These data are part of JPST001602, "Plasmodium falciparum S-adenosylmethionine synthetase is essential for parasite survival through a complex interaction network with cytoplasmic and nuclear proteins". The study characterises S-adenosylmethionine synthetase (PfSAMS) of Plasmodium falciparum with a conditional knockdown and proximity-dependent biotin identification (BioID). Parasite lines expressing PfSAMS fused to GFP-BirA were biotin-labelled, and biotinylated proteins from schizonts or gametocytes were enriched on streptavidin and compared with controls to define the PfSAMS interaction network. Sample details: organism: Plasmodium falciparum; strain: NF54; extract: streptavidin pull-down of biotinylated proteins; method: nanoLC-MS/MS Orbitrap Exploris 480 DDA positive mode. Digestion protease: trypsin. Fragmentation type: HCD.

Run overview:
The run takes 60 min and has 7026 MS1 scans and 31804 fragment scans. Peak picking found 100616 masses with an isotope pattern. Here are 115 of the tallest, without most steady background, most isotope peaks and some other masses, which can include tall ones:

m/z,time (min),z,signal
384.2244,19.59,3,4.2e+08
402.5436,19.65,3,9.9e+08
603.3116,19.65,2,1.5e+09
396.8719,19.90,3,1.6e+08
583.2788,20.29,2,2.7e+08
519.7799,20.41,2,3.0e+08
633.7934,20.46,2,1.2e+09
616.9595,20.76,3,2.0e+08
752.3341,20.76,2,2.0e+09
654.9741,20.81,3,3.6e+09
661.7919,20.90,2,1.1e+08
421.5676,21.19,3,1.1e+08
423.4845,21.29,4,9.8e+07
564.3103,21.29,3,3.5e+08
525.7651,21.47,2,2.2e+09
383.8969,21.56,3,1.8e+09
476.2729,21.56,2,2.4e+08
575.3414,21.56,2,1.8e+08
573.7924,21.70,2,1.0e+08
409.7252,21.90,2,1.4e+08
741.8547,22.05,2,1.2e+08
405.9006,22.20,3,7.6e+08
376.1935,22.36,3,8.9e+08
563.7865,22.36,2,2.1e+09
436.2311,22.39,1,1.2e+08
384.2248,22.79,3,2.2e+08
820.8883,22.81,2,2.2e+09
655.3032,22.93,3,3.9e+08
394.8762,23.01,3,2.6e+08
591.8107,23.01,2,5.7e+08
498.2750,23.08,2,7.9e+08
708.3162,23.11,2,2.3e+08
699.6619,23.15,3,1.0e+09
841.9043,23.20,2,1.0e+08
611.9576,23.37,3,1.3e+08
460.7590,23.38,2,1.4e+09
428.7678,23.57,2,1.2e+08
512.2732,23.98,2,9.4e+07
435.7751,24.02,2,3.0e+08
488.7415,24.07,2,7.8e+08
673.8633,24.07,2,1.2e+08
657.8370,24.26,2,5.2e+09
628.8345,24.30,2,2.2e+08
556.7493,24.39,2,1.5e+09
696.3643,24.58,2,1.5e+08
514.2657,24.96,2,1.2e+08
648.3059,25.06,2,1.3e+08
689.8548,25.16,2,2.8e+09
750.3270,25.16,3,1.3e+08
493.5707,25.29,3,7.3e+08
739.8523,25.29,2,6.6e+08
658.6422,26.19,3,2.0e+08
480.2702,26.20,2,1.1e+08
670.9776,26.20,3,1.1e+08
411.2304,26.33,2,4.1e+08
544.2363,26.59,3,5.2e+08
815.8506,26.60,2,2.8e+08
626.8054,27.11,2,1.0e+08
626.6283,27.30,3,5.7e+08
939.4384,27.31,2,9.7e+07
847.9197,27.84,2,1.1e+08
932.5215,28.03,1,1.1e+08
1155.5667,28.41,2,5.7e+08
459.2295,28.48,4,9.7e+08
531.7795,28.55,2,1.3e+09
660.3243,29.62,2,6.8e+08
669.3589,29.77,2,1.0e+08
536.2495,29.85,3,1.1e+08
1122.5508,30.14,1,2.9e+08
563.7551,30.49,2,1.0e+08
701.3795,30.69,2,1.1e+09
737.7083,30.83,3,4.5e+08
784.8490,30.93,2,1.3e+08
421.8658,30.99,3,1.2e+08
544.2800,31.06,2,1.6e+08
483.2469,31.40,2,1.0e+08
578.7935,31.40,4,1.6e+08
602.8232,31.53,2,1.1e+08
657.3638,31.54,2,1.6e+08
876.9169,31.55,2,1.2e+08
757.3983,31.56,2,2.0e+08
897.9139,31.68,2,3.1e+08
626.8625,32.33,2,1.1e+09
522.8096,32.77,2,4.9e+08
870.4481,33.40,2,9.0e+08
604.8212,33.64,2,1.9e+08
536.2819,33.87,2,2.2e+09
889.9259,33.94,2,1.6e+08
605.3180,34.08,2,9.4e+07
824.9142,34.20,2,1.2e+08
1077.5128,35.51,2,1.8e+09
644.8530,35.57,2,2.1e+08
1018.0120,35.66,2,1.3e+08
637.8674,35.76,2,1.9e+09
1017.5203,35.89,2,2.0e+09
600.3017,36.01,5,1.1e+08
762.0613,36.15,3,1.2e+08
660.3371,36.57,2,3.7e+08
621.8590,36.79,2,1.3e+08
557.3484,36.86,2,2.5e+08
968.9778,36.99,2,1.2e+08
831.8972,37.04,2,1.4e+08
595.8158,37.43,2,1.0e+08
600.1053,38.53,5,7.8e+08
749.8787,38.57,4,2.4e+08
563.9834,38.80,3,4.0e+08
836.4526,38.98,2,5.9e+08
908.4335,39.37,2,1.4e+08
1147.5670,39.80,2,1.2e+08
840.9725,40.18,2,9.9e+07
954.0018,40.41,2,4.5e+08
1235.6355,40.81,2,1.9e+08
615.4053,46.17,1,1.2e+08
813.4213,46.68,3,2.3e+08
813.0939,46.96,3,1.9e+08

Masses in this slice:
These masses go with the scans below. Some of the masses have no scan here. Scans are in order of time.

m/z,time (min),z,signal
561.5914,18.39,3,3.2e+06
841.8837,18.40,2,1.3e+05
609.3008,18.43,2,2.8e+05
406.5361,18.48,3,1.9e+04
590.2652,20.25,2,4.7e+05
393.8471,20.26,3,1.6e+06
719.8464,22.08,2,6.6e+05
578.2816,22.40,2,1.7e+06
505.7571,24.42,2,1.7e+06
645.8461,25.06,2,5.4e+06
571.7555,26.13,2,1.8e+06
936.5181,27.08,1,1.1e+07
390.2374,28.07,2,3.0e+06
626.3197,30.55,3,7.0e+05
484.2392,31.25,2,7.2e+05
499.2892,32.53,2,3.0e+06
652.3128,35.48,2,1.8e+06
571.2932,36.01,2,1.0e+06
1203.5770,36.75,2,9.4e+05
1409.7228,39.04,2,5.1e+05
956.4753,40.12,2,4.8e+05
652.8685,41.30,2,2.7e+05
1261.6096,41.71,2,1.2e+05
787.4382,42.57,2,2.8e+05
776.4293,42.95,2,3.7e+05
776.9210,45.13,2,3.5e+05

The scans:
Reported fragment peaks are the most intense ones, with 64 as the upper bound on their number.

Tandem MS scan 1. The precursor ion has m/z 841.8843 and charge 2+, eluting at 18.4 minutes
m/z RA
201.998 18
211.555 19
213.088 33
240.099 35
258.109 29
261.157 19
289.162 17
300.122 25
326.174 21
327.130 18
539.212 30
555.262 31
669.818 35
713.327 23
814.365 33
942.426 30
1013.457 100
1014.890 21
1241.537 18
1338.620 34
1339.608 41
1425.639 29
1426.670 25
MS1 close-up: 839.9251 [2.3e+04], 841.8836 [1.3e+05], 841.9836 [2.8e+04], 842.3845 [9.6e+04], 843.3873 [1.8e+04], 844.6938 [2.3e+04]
Explained peaks: internal PD = 213.088, b2-H2O = 240.099, b2 = 258.109, y2 = 289.162, internal SPD = 300.122, internal PDI = 326.174, b3-H2O = 327.130, b5-H2O = 539.212, y4 = 555.262, y11++ = 669.818, y12++ = 713.327, y6 = 814.365, y7 = 942.426, y8 = 1013.457, y11 = 1338.620, y12 = 1425.639
Proposed peptide: EQSPDIAQC(cam)VHENR (prob. 0.99)

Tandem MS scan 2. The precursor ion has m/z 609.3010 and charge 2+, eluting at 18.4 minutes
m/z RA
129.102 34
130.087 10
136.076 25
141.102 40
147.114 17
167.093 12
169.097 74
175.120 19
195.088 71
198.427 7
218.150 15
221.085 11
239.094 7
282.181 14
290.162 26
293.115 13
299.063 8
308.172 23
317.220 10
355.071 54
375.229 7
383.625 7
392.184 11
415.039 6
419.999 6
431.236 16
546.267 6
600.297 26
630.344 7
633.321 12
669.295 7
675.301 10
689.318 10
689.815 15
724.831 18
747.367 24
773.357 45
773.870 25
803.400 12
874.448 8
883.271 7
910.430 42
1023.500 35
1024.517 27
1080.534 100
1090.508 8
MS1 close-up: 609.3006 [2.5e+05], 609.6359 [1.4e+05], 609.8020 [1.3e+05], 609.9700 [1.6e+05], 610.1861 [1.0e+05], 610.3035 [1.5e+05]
Explained peaks: Imm-Y = 136.076, a2 = 167.093, y1 = 175.120, b2 = 195.088, b3-H2O = 290.162, b3 = 308.172, y3 = 375.229, precursor-H2O++ = 600.297, y5 = 633.321, y6 = 747.367, y7 = 910.430, y8 = 1023.500, y9 = 1080.534
Proposed peptide: HGLYNEEISR (prob. 0.99)

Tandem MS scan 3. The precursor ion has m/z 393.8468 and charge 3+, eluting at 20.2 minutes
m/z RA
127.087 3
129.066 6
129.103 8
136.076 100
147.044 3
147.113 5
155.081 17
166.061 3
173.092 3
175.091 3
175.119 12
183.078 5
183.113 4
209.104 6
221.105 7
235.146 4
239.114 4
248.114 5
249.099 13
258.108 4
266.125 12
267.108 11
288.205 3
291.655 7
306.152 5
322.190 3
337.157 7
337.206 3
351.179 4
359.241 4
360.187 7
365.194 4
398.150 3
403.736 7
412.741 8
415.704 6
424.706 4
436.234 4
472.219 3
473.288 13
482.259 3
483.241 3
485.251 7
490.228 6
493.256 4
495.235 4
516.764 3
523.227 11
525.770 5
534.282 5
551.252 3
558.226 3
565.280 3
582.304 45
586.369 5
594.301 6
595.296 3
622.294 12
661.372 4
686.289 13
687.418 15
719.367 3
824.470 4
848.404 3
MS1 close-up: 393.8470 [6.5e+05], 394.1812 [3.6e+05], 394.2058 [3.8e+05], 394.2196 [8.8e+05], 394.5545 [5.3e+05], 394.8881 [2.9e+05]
Explained peaks: Imm-Y = 136.076, a2 = 173.092, y1 = 175.119, b2-H2O = 183.078, internal EH-CO = 239.114, internal EH-H2O = 249.099, internal EH = 267.108, y4++ = 291.655, y2 = 322.190, y5++ = 360.187, internal MEH = 398.150, y6-H2O++ = 415.704, y6++ = 424.706, y3 = 485.251, y7++ = 490.228, y4-NH3 = 565.280, y4 = 582.304, y5 = 719.367, y6 = 848.404
Proposed peptide: EAMEHPYFR (prob. 0.99)
Likely interfering peptide: LNEHTINALR, charge 3, m/z 394.22; its peaks: y2 = 288.205, y3 = 359.241, y5 = 586.369, y6 = 687.418, y7 = 824.470

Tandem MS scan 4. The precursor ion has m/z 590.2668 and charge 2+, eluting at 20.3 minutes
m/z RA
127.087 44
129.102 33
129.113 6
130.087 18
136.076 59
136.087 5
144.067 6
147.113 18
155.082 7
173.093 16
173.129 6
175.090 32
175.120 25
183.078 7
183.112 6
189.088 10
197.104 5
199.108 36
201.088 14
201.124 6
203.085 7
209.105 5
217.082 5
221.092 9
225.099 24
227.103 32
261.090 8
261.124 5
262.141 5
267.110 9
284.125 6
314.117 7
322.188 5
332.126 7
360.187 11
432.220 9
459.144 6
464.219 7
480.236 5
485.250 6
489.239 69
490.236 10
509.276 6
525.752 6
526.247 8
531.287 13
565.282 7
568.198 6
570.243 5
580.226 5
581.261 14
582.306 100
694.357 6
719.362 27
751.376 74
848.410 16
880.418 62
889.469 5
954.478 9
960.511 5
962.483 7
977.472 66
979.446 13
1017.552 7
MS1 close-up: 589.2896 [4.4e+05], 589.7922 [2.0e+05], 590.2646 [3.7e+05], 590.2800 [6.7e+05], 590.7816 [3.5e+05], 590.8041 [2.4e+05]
The same neutral mass as scan 3, at another charge and at about the same time. The peaks in common include scan 3's y1, y2, y3, y4, y5, y5++, y6 and y7++.
Explained peaks: Imm-R = 129.113, Imm-Y = 136.076, a2 = 173.093, y1 = 175.120, b2-H2O = 183.078, b2 = 201.088, b3-H2O = 314.117, y2 = 322.188, b3 = 332.126, y5++ = 360.187, y3 = 485.250, y7++ = 490.236, y8++ = 525.752, y4-NH3 = 565.282, b5-H2O = 580.226, precursor-H2O++ = 581.261, y4 = 582.306, y5 = 719.362, y6 = 848.410, y7 = 979.446
Proposed peptide: EAMEHPYFR (prob. 0.99)

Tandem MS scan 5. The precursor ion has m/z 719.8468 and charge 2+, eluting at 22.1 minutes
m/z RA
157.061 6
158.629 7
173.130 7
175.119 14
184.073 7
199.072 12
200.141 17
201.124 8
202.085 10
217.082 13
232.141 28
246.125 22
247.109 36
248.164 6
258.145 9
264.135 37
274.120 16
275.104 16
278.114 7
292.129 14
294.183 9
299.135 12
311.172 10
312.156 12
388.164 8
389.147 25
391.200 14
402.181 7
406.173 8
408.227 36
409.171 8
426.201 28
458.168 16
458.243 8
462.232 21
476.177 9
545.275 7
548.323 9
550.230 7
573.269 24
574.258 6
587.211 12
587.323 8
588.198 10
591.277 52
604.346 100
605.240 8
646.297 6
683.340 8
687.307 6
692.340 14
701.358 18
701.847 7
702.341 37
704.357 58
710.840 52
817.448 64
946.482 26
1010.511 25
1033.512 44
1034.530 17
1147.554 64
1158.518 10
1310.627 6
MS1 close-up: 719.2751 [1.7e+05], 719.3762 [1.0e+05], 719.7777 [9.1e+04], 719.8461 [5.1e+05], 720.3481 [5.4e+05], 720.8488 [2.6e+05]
Explained peaks: y1 = 175.119, internal NS-H2O = 184.073, internal SE-H2O = 199.072, internal NS = 202.085, internal SE = 217.082, y2 = 232.141, a2 = 264.135, b2-H2O = 274.120, b2-NH3 = 275.104, internal YN = 278.114, b2 = 292.129, b3-H2O = 388.164, b3-NH3 = 389.147, b3 = 406.173, y4 = 462.232, b4-NH3 = 476.177, y5-H2O = 573.269, y5 = 591.277, y6 = 704.357, precursor-H2O++ = 710.840, y7 = 817.448, y8 = 946.482, y9 = 1033.512, y10 = 1147.554, y11 = 1310.627
Proposed peptide: QYNSELIETEGR (prob. 0.99)

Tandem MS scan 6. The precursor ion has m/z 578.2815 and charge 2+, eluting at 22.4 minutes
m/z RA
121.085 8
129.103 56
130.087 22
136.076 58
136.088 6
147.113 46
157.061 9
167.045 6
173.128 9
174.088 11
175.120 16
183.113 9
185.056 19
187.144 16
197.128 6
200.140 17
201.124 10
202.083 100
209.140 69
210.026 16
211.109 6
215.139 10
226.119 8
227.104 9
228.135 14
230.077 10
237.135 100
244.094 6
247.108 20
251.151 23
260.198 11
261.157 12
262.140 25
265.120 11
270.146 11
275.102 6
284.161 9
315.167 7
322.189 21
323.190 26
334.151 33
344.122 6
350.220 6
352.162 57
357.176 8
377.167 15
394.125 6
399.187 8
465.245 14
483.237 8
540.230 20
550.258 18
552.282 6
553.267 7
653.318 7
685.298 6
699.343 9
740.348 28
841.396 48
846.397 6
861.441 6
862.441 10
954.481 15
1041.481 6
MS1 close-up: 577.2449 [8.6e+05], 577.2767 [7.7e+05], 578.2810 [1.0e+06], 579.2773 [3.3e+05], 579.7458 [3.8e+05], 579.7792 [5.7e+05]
Explained peaks: y1-H2O = 129.103, y1-NH3 = 130.087, Imm-Y = 136.076, y1 = 147.113, a2 = 174.088, b2-NH3 = 185.056, b2 = 202.083, y2 = 262.140, b3 = 315.167, y3 = 377.167, internal YDD = 394.125, b4-NH3 = 399.187, y4 = 540.230, y5 = 653.318, y6 = 740.348, y7 = 841.396, y8 = 954.481
Proposed peptide: SNITSIYDDK (prob. 0.99)

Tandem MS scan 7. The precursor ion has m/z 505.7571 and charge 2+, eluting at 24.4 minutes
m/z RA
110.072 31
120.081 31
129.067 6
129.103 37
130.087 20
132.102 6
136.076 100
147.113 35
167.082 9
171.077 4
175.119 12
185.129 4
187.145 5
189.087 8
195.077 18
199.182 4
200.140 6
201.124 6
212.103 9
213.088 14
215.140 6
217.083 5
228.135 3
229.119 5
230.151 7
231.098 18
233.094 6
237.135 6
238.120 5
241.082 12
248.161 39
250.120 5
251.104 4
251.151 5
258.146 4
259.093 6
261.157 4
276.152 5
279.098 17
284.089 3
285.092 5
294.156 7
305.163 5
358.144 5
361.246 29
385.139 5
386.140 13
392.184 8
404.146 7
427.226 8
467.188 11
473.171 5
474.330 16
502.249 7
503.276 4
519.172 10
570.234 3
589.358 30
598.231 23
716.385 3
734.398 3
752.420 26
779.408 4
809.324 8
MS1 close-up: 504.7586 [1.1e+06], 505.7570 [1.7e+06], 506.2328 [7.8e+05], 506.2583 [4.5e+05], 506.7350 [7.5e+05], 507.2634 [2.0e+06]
Explained peaks: y1-H2O = 129.103, y1-NH3 = 130.087, Imm-Y = 136.076, y1 = 147.113, internal LT-CO = 187.145, internal DI-CO = 201.124, internal LT = 215.140, internal DI = 229.119, y2-H2O = 230.151, a2 = 231.098, b2-H2O = 241.082, y2 = 248.161, internal YD-CO = 251.104, b2 = 259.093, internal YD = 279.098, y3 = 361.246, internal YDI = 392.184, b3-H2O = 404.146, y4 = 474.330, b4-H2O = 519.172, y5 = 589.358, y6 = 752.420
Proposed peptide: EEYDILTK (prob. 0.99)

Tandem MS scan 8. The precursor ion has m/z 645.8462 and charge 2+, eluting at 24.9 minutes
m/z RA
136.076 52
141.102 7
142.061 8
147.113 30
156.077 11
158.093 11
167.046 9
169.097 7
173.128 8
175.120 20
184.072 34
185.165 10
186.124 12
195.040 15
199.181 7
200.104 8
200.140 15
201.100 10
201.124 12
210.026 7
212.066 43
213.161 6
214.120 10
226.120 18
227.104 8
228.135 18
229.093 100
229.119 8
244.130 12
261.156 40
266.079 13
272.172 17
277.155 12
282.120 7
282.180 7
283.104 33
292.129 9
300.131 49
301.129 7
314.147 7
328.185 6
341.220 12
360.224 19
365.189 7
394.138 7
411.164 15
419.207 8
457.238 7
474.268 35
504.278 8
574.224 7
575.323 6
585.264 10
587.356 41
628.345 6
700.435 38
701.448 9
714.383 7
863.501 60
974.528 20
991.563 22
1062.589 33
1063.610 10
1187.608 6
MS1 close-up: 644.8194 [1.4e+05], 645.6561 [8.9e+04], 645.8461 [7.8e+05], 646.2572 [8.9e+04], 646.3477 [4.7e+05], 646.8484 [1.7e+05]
Explained peaks: Imm-Y = 136.076, y1 = 147.113, internal NV-CO = 186.124, internal AQ = 200.104, internal LN-CO = 200.140, a2 = 201.100, b2-NH3 = 212.066, internal NV = 214.120, internal LN = 228.135, b2 = 229.093, y2-NH3 = 244.130, y2 = 261.156, internal YL = 277.155, b3-H2O = 282.120, b3-NH3 = 283.104, internal QY = 292.129, b3 = 300.131, internal NAQ = 314.147, internal LLN = 341.220, y3 = 360.224, b4-NH3 = 411.164, y4-NH3 = 457.238, y4 = 474.268, b5-NH3 = 574.224, y5 = 587.356, y6 = 700.435, y7 = 863.501, y8-NH3 = 974.528, y8 = 991.563, y9 = 1062.589
Proposed peptide: NNAQYLLNVNK (prob. 0.99)

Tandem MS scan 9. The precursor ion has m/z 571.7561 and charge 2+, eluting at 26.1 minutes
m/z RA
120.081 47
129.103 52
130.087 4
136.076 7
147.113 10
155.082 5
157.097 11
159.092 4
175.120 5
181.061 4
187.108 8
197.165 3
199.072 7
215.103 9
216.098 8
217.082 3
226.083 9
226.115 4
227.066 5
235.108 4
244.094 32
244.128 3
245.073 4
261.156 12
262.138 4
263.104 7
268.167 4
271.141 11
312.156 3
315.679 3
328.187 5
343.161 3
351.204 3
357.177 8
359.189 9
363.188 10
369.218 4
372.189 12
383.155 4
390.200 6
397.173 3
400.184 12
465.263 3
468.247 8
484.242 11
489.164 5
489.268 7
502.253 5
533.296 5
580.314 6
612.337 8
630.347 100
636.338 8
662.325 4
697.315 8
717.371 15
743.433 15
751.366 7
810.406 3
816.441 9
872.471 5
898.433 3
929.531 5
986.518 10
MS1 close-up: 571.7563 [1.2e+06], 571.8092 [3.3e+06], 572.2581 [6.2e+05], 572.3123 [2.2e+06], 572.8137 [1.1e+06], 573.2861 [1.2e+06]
Explained peaks: Imm-F = 120.081, y1-H2O = 129.103, y1-NH3 = 130.087, y1 = 147.113, a2 = 217.082, b2-H2O = 227.066, y2-NH3 = 244.128, y2 = 261.156, internal VEN = 343.161, y3-H2O = 372.189, y3 = 390.200, b4-H2O = 489.164, y4 = 489.268, y5 = 636.338, y6 = 751.366, y7 = 898.433
Proposed peptide: EDFDFVENK (prob. 0.99)
Likely interfering peptide: GVNEIPGLTDK, charge 2, m/z 571.81; its peaks: b2 = 157.097, y2 = 262.138, b3 = 271.141, y3 = 363.188, b4 = 400.184, y5 = 533.296, y6 = 630.347, y7 = 743.433, y8 = 872.471, y9 = 986.518

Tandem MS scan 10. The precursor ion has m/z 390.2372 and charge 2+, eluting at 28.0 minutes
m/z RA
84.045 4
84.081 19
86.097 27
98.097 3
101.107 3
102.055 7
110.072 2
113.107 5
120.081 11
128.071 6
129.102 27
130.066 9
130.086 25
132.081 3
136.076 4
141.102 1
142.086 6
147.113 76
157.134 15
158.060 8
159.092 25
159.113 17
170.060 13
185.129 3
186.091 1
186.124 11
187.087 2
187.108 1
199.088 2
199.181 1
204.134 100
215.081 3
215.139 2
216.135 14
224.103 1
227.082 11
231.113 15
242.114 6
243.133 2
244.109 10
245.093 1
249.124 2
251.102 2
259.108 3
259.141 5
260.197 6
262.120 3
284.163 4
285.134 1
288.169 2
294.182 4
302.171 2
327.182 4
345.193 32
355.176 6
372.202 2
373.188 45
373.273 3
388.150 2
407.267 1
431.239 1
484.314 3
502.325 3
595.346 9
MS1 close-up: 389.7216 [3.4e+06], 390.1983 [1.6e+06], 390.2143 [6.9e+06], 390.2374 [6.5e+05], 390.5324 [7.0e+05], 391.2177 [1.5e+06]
Explained peaks: Imm-K-NH3 = 84.081, Imm-L/I = 86.097, Imm-K = 101.107, Imm-F = 120.081, y1-H2O = 129.102, y1-NH3 = 130.086, y1 = 147.113, a2 = 157.134, b2 = 185.129, internal LST-H2O = 284.163, y2 = 294.182, internal LST = 302.171, y3 = 407.267, y5 = 595.346
Proposed peptide: ALSTLFK (prob. 0.90)

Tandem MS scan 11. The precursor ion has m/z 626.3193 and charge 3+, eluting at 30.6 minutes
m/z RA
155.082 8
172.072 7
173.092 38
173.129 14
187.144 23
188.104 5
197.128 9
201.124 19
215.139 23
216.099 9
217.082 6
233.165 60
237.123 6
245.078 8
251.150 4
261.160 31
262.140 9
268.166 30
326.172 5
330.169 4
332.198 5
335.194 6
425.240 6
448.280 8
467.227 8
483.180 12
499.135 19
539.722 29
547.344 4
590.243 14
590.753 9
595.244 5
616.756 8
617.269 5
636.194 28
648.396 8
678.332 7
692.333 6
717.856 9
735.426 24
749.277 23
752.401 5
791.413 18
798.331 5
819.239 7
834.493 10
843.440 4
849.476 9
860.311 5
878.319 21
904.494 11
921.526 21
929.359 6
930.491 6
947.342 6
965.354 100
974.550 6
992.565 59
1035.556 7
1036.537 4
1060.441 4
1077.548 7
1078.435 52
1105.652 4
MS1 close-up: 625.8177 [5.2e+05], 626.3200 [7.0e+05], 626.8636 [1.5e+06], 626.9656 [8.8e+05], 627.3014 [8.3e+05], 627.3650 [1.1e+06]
Explained peaks: a2 = 215.139, b3-H2O = 326.172, b4-H2O = 425.240, y12++ = 717.856, y7 = 843.440, y8 = 930.491, y9 = 1077.548
Proposed peptide: EITVDELFSSNRPNQK (prob. 0.90)
Likely interfering peptide: FLASVSTVLTSK, charge 2, m/z 626.86; its peaks: b2 = 261.160, b3 = 332.198, y3 = 335.194, y4 = 448.280, y5 = 547.344, y6 = 648.396, y7 = 735.426, y8 = 834.493, y9 = 921.526, y10 = 992.565, y11 = 1105.652

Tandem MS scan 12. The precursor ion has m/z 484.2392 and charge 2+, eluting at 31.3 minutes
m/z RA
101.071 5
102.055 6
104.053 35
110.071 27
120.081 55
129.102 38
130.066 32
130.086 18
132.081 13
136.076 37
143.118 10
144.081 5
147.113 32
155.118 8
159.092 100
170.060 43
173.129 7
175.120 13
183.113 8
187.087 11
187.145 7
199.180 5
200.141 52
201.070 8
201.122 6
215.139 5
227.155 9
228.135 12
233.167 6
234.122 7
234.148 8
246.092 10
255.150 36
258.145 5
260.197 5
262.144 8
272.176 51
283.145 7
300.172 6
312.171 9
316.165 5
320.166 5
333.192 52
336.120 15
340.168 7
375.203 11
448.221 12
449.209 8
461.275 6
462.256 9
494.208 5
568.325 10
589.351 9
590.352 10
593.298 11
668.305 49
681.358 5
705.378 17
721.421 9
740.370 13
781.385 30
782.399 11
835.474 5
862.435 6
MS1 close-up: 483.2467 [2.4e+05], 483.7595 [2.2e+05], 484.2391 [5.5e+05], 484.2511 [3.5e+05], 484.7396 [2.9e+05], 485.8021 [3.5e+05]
Explained peaks: y1-H2O = 129.102, y1-NH3 = 130.086, Imm-Y = 136.076, y1 = 147.113, Imm-W = 159.092, a2 = 272.176, b2 = 300.172, y2-NH3 = 316.165, y2 = 333.192, internal GYD = 336.120, y3 = 448.221, y5 = 668.305, y6 = 781.385
Proposed peptide: WLGYDWK (prob. 0.99)

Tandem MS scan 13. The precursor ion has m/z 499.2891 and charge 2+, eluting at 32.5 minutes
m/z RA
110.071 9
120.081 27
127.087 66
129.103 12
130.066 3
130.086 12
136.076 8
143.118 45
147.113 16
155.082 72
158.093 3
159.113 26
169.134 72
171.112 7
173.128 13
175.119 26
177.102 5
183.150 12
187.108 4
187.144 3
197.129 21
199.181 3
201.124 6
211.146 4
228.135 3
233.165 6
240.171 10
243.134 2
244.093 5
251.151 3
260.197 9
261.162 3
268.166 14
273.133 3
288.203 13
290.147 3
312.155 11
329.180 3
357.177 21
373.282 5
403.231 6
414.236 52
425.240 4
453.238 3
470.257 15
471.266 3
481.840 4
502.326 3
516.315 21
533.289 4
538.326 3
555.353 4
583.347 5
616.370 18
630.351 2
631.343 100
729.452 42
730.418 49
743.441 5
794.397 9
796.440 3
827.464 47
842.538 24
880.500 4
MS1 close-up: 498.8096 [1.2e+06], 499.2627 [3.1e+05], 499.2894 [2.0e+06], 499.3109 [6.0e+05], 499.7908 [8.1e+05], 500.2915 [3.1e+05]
Explained peaks: a2 = 143.118, y1-NH3 = 158.093, b2 = 171.112, y1 = 175.119, a3 = 240.171, b3 = 268.166, y2 = 290.147, internal PVD = 312.155, y3 = 403.231, y7++ = 414.236, internal IPVD = 425.240, y4 = 516.315, internal PVDLL = 538.326, y5 = 631.343, y7 = 827.464
Proposed peptide: GIPVDLLDR (prob. 0.99)

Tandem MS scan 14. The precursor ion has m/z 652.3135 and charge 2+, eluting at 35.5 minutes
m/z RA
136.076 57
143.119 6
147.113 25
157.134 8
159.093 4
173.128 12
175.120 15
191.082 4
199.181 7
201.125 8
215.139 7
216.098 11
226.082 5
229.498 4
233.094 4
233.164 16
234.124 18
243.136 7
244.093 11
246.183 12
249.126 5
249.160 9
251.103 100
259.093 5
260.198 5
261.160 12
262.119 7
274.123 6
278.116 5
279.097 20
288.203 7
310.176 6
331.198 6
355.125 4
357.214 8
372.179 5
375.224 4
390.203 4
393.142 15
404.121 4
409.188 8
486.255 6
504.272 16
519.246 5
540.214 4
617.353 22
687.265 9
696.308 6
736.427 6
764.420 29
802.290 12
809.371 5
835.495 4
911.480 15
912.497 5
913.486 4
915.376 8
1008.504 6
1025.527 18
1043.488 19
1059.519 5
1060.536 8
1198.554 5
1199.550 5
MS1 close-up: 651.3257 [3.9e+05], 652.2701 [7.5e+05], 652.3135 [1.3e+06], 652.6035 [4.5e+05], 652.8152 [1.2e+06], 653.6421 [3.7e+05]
Explained peaks: Imm-Y = 136.076, y1 = 147.113, internal IE-CO = 215.139, internal FI-CO = 233.164, internal NF-CO = 234.124, internal IE = 243.136, y2 = 246.183, a2 = 251.103, internal EE = 259.093, internal FI = 261.160, internal NF = 262.119, internal YN = 278.116, b2 = 279.097, y3-H2O = 357.214, internal IEE = 372.179, y3 = 375.224, internal FIE = 390.203, b3 = 393.142, internal NFF = 409.188, y4-H2O = 486.255, y4 = 504.272, internal FIEE = 519.246, b4 = 540.214, y5 = 617.353, b5 = 687.265, y6 = 764.420, y7 = 911.480, y8-NH3 = 1008.504, y8 = 1025.527
Proposed peptide: DYNFFIEEVK (prob. 0.99)

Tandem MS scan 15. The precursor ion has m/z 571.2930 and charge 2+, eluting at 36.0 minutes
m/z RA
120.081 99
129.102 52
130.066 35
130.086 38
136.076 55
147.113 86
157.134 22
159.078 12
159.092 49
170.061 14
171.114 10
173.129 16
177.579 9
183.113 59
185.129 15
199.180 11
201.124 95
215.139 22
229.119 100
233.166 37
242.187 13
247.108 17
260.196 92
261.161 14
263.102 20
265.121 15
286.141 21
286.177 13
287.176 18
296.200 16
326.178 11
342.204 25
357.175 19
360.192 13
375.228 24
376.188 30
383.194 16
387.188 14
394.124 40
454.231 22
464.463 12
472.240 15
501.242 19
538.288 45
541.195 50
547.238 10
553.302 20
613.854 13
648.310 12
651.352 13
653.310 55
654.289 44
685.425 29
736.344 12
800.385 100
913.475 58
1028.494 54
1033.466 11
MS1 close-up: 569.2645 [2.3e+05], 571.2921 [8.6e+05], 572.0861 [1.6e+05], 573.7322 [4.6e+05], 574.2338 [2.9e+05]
Explained peaks: Imm-F = 120.081, y1-H2O = 129.102, y1-NH3 = 130.086, Imm-Y = 136.076, y1 = 147.113, a2 = 201.124, b2 = 229.119, internal LF-CO = 233.166, y2-H2O = 242.187, y2 = 260.196, internal LF = 261.161, internal FD = 263.102, b3 = 342.204, y3 = 375.228, internal DLF = 376.188, internal DYD = 394.124, y4 = 538.288, internal FDYD = 541.195, y5 = 653.310, y6 = 800.385, y7 = 913.475, y8 = 1028.494
Proposed peptide: LDLFDYDIK (prob. 0.99)

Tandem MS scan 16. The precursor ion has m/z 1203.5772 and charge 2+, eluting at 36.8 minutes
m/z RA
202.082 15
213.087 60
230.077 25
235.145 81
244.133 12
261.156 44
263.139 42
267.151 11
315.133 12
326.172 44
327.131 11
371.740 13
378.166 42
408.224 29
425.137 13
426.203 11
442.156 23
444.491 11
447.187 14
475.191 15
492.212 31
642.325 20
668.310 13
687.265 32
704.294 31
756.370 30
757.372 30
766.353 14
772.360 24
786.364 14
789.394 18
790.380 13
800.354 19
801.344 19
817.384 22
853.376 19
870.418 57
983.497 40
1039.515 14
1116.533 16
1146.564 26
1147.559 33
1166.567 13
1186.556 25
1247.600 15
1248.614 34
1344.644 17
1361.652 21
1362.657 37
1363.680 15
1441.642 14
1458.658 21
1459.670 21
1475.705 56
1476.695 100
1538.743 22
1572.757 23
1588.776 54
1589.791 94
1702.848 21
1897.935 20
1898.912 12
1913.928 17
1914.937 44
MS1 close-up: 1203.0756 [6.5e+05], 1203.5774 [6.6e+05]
Explained peaks: internal NS = 202.082, internal PD = 213.087, internal DN = 230.077, a2 = 235.145, y2-NH3 = 244.133, y2 = 261.156, b2 = 263.139, internal PDI = 326.172, internal DNP = 327.131, b3 = 378.166, y3 = 408.224, internal DNPD = 442.156, b4-NH3 = 475.191, b4 = 492.212, y5 = 642.325, b6-NH3 = 687.265, b6 = 704.294, y6 = 756.370, y6 isotope = 757.372, b7-NH3 = 800.354, b7 = 817.384, y7-NH3 = 853.376, y7 = 870.418, y8 = 983.497, y9 = 1146.564, y9 isotope = 1147.559, y10 = 1247.600, y11-NH3 = 1344.644, y11 = 1361.652, y11 isotope = 1362.657, y12-NH3 = 1458.658, y12-NH3 isotope = 1459.670, y12 = 1475.705, y13 = 1588.776, y13 isotope = 1589.791, y16 = 1913.928, y16 isotope = 1914.937
Proposed peptide: YVDNPDIINNTYLNNSFFNK selected as M+1 (prob. 0.98)

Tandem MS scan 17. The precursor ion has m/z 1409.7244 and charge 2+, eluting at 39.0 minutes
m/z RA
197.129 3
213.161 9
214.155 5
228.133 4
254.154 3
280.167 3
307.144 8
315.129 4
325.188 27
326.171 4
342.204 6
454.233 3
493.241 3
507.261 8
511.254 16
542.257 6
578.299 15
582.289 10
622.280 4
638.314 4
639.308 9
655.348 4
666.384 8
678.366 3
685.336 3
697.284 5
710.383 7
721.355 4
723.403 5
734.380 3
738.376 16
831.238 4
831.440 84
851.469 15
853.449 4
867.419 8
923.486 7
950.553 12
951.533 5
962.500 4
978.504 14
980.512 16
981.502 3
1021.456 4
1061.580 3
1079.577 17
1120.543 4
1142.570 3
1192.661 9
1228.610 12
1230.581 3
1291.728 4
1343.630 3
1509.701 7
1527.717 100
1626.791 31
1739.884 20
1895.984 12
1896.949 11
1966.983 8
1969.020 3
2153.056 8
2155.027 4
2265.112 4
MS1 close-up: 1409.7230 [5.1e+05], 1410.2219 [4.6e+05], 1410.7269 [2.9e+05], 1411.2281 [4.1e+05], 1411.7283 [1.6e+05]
Explained peaks: internal PV = 197.129, b2 = 213.161, internal VQ = 228.133, y2 = 307.144, internal QGE = 315.129, internal PVQ = 325.188, internal VEP = 326.171, b3 = 342.204, internal EPVQ = 454.233, y4 = 507.261, internal PVQGE = 511.254, y5 = 578.299, internal PVQGEA = 582.289, b6 = 666.384, internal PSDSYF = 697.284, b7 = 723.403, y7 = 734.380, y8 = 831.440, b9 = 923.486, b10-H2O = 962.500, y9 = 978.504, b10 = 980.512, b11-H2O = 1061.580, b11 = 1079.577, b12 = 1192.661, y11 = 1228.610, b13 = 1291.728, y12 = 1343.630, y14-H2O = 1509.701, y14 = 1527.717, y15 = 1626.791, y16 = 1739.884, y18 = 1895.984, y19 = 1966.983, y21 = 2153.056
Proposed peptide: IVEPVQGEAGVIVPSDSYFPGVASLC(cam)K (prob. 0.99)

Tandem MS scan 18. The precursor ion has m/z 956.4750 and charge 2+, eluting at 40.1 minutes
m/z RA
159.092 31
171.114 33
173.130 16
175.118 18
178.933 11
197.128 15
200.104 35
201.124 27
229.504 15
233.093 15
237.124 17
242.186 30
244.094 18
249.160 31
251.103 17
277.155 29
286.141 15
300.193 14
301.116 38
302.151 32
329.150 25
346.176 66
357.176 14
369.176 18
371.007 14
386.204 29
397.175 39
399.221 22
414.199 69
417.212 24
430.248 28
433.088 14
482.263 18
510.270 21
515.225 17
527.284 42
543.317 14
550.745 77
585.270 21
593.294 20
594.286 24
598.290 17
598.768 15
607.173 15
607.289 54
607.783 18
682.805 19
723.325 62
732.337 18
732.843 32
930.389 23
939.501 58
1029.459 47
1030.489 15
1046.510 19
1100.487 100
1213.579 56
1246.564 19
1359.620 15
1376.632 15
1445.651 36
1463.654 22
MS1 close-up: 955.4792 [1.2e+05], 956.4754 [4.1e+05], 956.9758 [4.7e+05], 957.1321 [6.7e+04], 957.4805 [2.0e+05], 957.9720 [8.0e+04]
Explained peaks: b2 = 200.104, y2 = 237.124, internal DVA = 286.141, internal SIV = 300.193, b3 = 329.150, internal QDVA = 414.199, b9++ = 515.225, b10++ = 550.745, b11-H2O++ = 598.290, b11-NH3++ = 598.768, b11++ = 607.289, b13-H2O++ = 723.325, b13++ = 732.337, b13++ isotope = 732.843, b8 = 930.389, b9 = 1029.459, b10 = 1100.487, b11 = 1213.579, b12-NH3 = 1359.620, b12 = 1376.632, b13-H2O = 1445.651, b13 = 1463.654
Proposed peptide: AQEDDKQDVALYSIVAF (prob. 0.99)

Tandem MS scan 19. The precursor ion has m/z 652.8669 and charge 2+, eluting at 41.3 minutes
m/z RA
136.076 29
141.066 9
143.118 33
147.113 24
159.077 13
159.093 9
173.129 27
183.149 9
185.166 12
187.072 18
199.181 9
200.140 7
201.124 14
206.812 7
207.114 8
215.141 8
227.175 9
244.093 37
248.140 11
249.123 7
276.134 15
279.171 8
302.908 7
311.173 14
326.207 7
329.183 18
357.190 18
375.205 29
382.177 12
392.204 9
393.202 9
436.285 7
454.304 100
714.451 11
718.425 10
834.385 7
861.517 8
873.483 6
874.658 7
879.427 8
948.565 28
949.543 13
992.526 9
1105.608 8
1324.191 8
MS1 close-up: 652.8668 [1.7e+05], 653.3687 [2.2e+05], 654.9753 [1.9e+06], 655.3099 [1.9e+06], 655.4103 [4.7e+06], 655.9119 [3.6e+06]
Explained peaks: y1 = 147.113, a2 = 159.077, b2 = 187.072, b3 = 244.093, internal SFF = 382.177, y4 = 454.304, y6 = 714.451, y7 = 861.517, y8 = 948.565
Proposed peptide: GEGISFFIPPIK (prob. 0.99)

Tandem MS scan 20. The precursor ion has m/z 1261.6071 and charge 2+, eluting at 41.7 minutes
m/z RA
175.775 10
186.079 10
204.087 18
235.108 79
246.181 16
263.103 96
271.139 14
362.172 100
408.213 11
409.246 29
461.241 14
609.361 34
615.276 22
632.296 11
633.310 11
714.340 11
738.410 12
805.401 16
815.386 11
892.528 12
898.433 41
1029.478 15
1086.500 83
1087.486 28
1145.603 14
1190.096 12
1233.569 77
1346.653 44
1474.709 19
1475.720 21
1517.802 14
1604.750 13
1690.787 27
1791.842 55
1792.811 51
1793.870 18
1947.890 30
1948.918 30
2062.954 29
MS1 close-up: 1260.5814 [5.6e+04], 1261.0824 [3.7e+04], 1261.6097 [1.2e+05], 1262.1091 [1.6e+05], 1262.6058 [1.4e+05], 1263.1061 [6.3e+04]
Explained peaks: a2 = 235.108, y2 = 246.181, b2 = 263.103, internal VNG = 271.139, b3 = 362.172, y3 = 409.246, b4 = 461.241, y5 = 609.361, b6-NH3 = 615.276, b7-NH3 = 714.340, y6 = 738.410, b8-NH3 = 815.386, y7 = 898.433, y8 = 1029.478, y9 = 1086.500, y10 = 1233.569, y11 = 1346.653, y12 = 1474.709, b14-H2O = 1475.720, y14 = 1690.787, y15 = 1791.842
Proposed peptide: DFVVNGVTSEQLFGMC(cam)ESLYVK (prob. 0.99)

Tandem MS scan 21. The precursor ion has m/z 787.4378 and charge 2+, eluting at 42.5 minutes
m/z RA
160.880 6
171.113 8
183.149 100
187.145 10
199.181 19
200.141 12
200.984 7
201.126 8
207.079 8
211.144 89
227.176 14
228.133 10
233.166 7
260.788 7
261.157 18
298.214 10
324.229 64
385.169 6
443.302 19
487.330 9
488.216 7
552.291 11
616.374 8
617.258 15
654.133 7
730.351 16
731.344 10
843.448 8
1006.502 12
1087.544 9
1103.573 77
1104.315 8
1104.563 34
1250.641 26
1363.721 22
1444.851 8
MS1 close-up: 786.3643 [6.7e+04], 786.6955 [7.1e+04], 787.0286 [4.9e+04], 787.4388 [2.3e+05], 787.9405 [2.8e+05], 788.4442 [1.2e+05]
Explained peaks: a2 = 183.149, internal IL-CO = 199.181, internal LN-CO = 200.141, b2 = 211.144, internal IL = 227.176, internal LN = 228.133, y2 = 261.157, b3 = 324.229, y4 = 487.330, internal PFNE = 488.216, y9++ = 552.291, y5 = 616.374, internal PFNEE = 617.258, y8 = 1006.502, b9 = 1087.544, y9 = 1103.573, y10 = 1250.641, y11 = 1363.721
Proposed peptide: PILFPFNEELLNK (prob. 0.99)

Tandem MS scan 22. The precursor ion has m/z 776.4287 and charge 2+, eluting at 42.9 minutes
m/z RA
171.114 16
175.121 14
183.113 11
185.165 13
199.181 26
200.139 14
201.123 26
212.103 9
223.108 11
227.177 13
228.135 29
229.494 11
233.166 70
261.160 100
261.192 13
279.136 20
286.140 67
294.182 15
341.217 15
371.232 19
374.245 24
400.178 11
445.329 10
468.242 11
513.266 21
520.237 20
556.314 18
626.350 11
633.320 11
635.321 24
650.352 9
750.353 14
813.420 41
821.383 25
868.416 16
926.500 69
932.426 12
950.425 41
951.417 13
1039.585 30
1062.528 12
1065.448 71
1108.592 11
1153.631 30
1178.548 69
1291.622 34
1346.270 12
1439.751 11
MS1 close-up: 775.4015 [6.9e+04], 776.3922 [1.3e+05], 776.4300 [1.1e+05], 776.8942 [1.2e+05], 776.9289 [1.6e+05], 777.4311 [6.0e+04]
Explained peaks: b2 = 171.114, b3 = 286.140, y2 = 294.182, internal INI = 341.217, b5 = 513.266, b6 = 626.350, y5-NH3 = 633.320, y5 = 650.352, y6 = 813.420, y7 = 926.500, y8 = 1039.585, y9 = 1153.631
Proposed peptide: IGDINIIYENLFK (prob. 0.99)
Likely interfering peptide: LFILDEADEMLSR, charge 2, m/z 776.39; its peaks: y1 = 175.121, b2 = 261.160, b3 = 374.245, y5 = 635.321, y7 = 821.383, y8 = 950.425, y9 = 1065.448, y11 = 1291.622

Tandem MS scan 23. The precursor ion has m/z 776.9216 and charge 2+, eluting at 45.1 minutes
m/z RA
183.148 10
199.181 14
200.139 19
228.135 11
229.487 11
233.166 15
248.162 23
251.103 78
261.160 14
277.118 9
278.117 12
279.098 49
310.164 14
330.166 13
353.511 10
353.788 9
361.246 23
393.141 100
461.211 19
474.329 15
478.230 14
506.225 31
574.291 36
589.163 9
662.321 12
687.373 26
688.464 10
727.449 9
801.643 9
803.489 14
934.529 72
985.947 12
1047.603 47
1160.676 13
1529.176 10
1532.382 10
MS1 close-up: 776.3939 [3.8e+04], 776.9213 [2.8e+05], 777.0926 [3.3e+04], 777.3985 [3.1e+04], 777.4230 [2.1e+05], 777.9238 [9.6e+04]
Explained peaks: internal NL-CO = 200.139, internal NL = 228.135, y2 = 248.162, a2 = 251.103, b2 = 279.098, internal DTL = 330.166, y3 = 361.246, b3 = 393.141, y4 = 474.329, a4 = 478.230, b4 = 506.225, y6 = 688.464, y7 = 803.489, y8 = 934.529, y9 = 1047.603
Proposed peptide: DYNLIMDTLILTK (prob. 0.99)

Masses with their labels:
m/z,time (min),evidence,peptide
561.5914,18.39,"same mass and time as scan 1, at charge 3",EQSPDIAQC(cam)VHENR
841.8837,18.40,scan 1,EQSPDIAQC(cam)VHENR
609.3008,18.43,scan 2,HGLYNEEISR
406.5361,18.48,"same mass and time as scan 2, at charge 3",HGLYNEEISR
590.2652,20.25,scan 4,EAMEHPYFR
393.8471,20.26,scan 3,EAMEHPYFR
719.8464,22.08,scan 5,QYNSELIETEGR
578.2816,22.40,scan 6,SNITSIYDDK
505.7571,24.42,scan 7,EEYDILTK
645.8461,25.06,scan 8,NNAQYLLNVNK
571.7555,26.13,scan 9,EDFDFVENK
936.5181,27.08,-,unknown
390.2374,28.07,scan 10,ALSTLFK
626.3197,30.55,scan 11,EITVDELFSSNRPNQK
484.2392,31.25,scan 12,WLGYDWK
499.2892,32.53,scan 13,GIPVDLLDR
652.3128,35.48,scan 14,DYNFFIEEVK
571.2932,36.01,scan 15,LDLFDYDIK
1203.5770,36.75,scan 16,YVDNPDIINNTYLNNSFFNK selected as M+1
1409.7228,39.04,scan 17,IVEPVQGEAGVIVPSDSYFPGVASLC(cam)K
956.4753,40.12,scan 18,AQEDDKQDVALYSIVAF
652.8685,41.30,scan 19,GEGISFFIPPIK
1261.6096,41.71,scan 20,DFVVNGVTSEQLFGMC(cam)ESLYVK
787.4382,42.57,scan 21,PILFPFNEELLNK
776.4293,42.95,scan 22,IGDINIIYENLFK
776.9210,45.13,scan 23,DYNLIMDTLILTK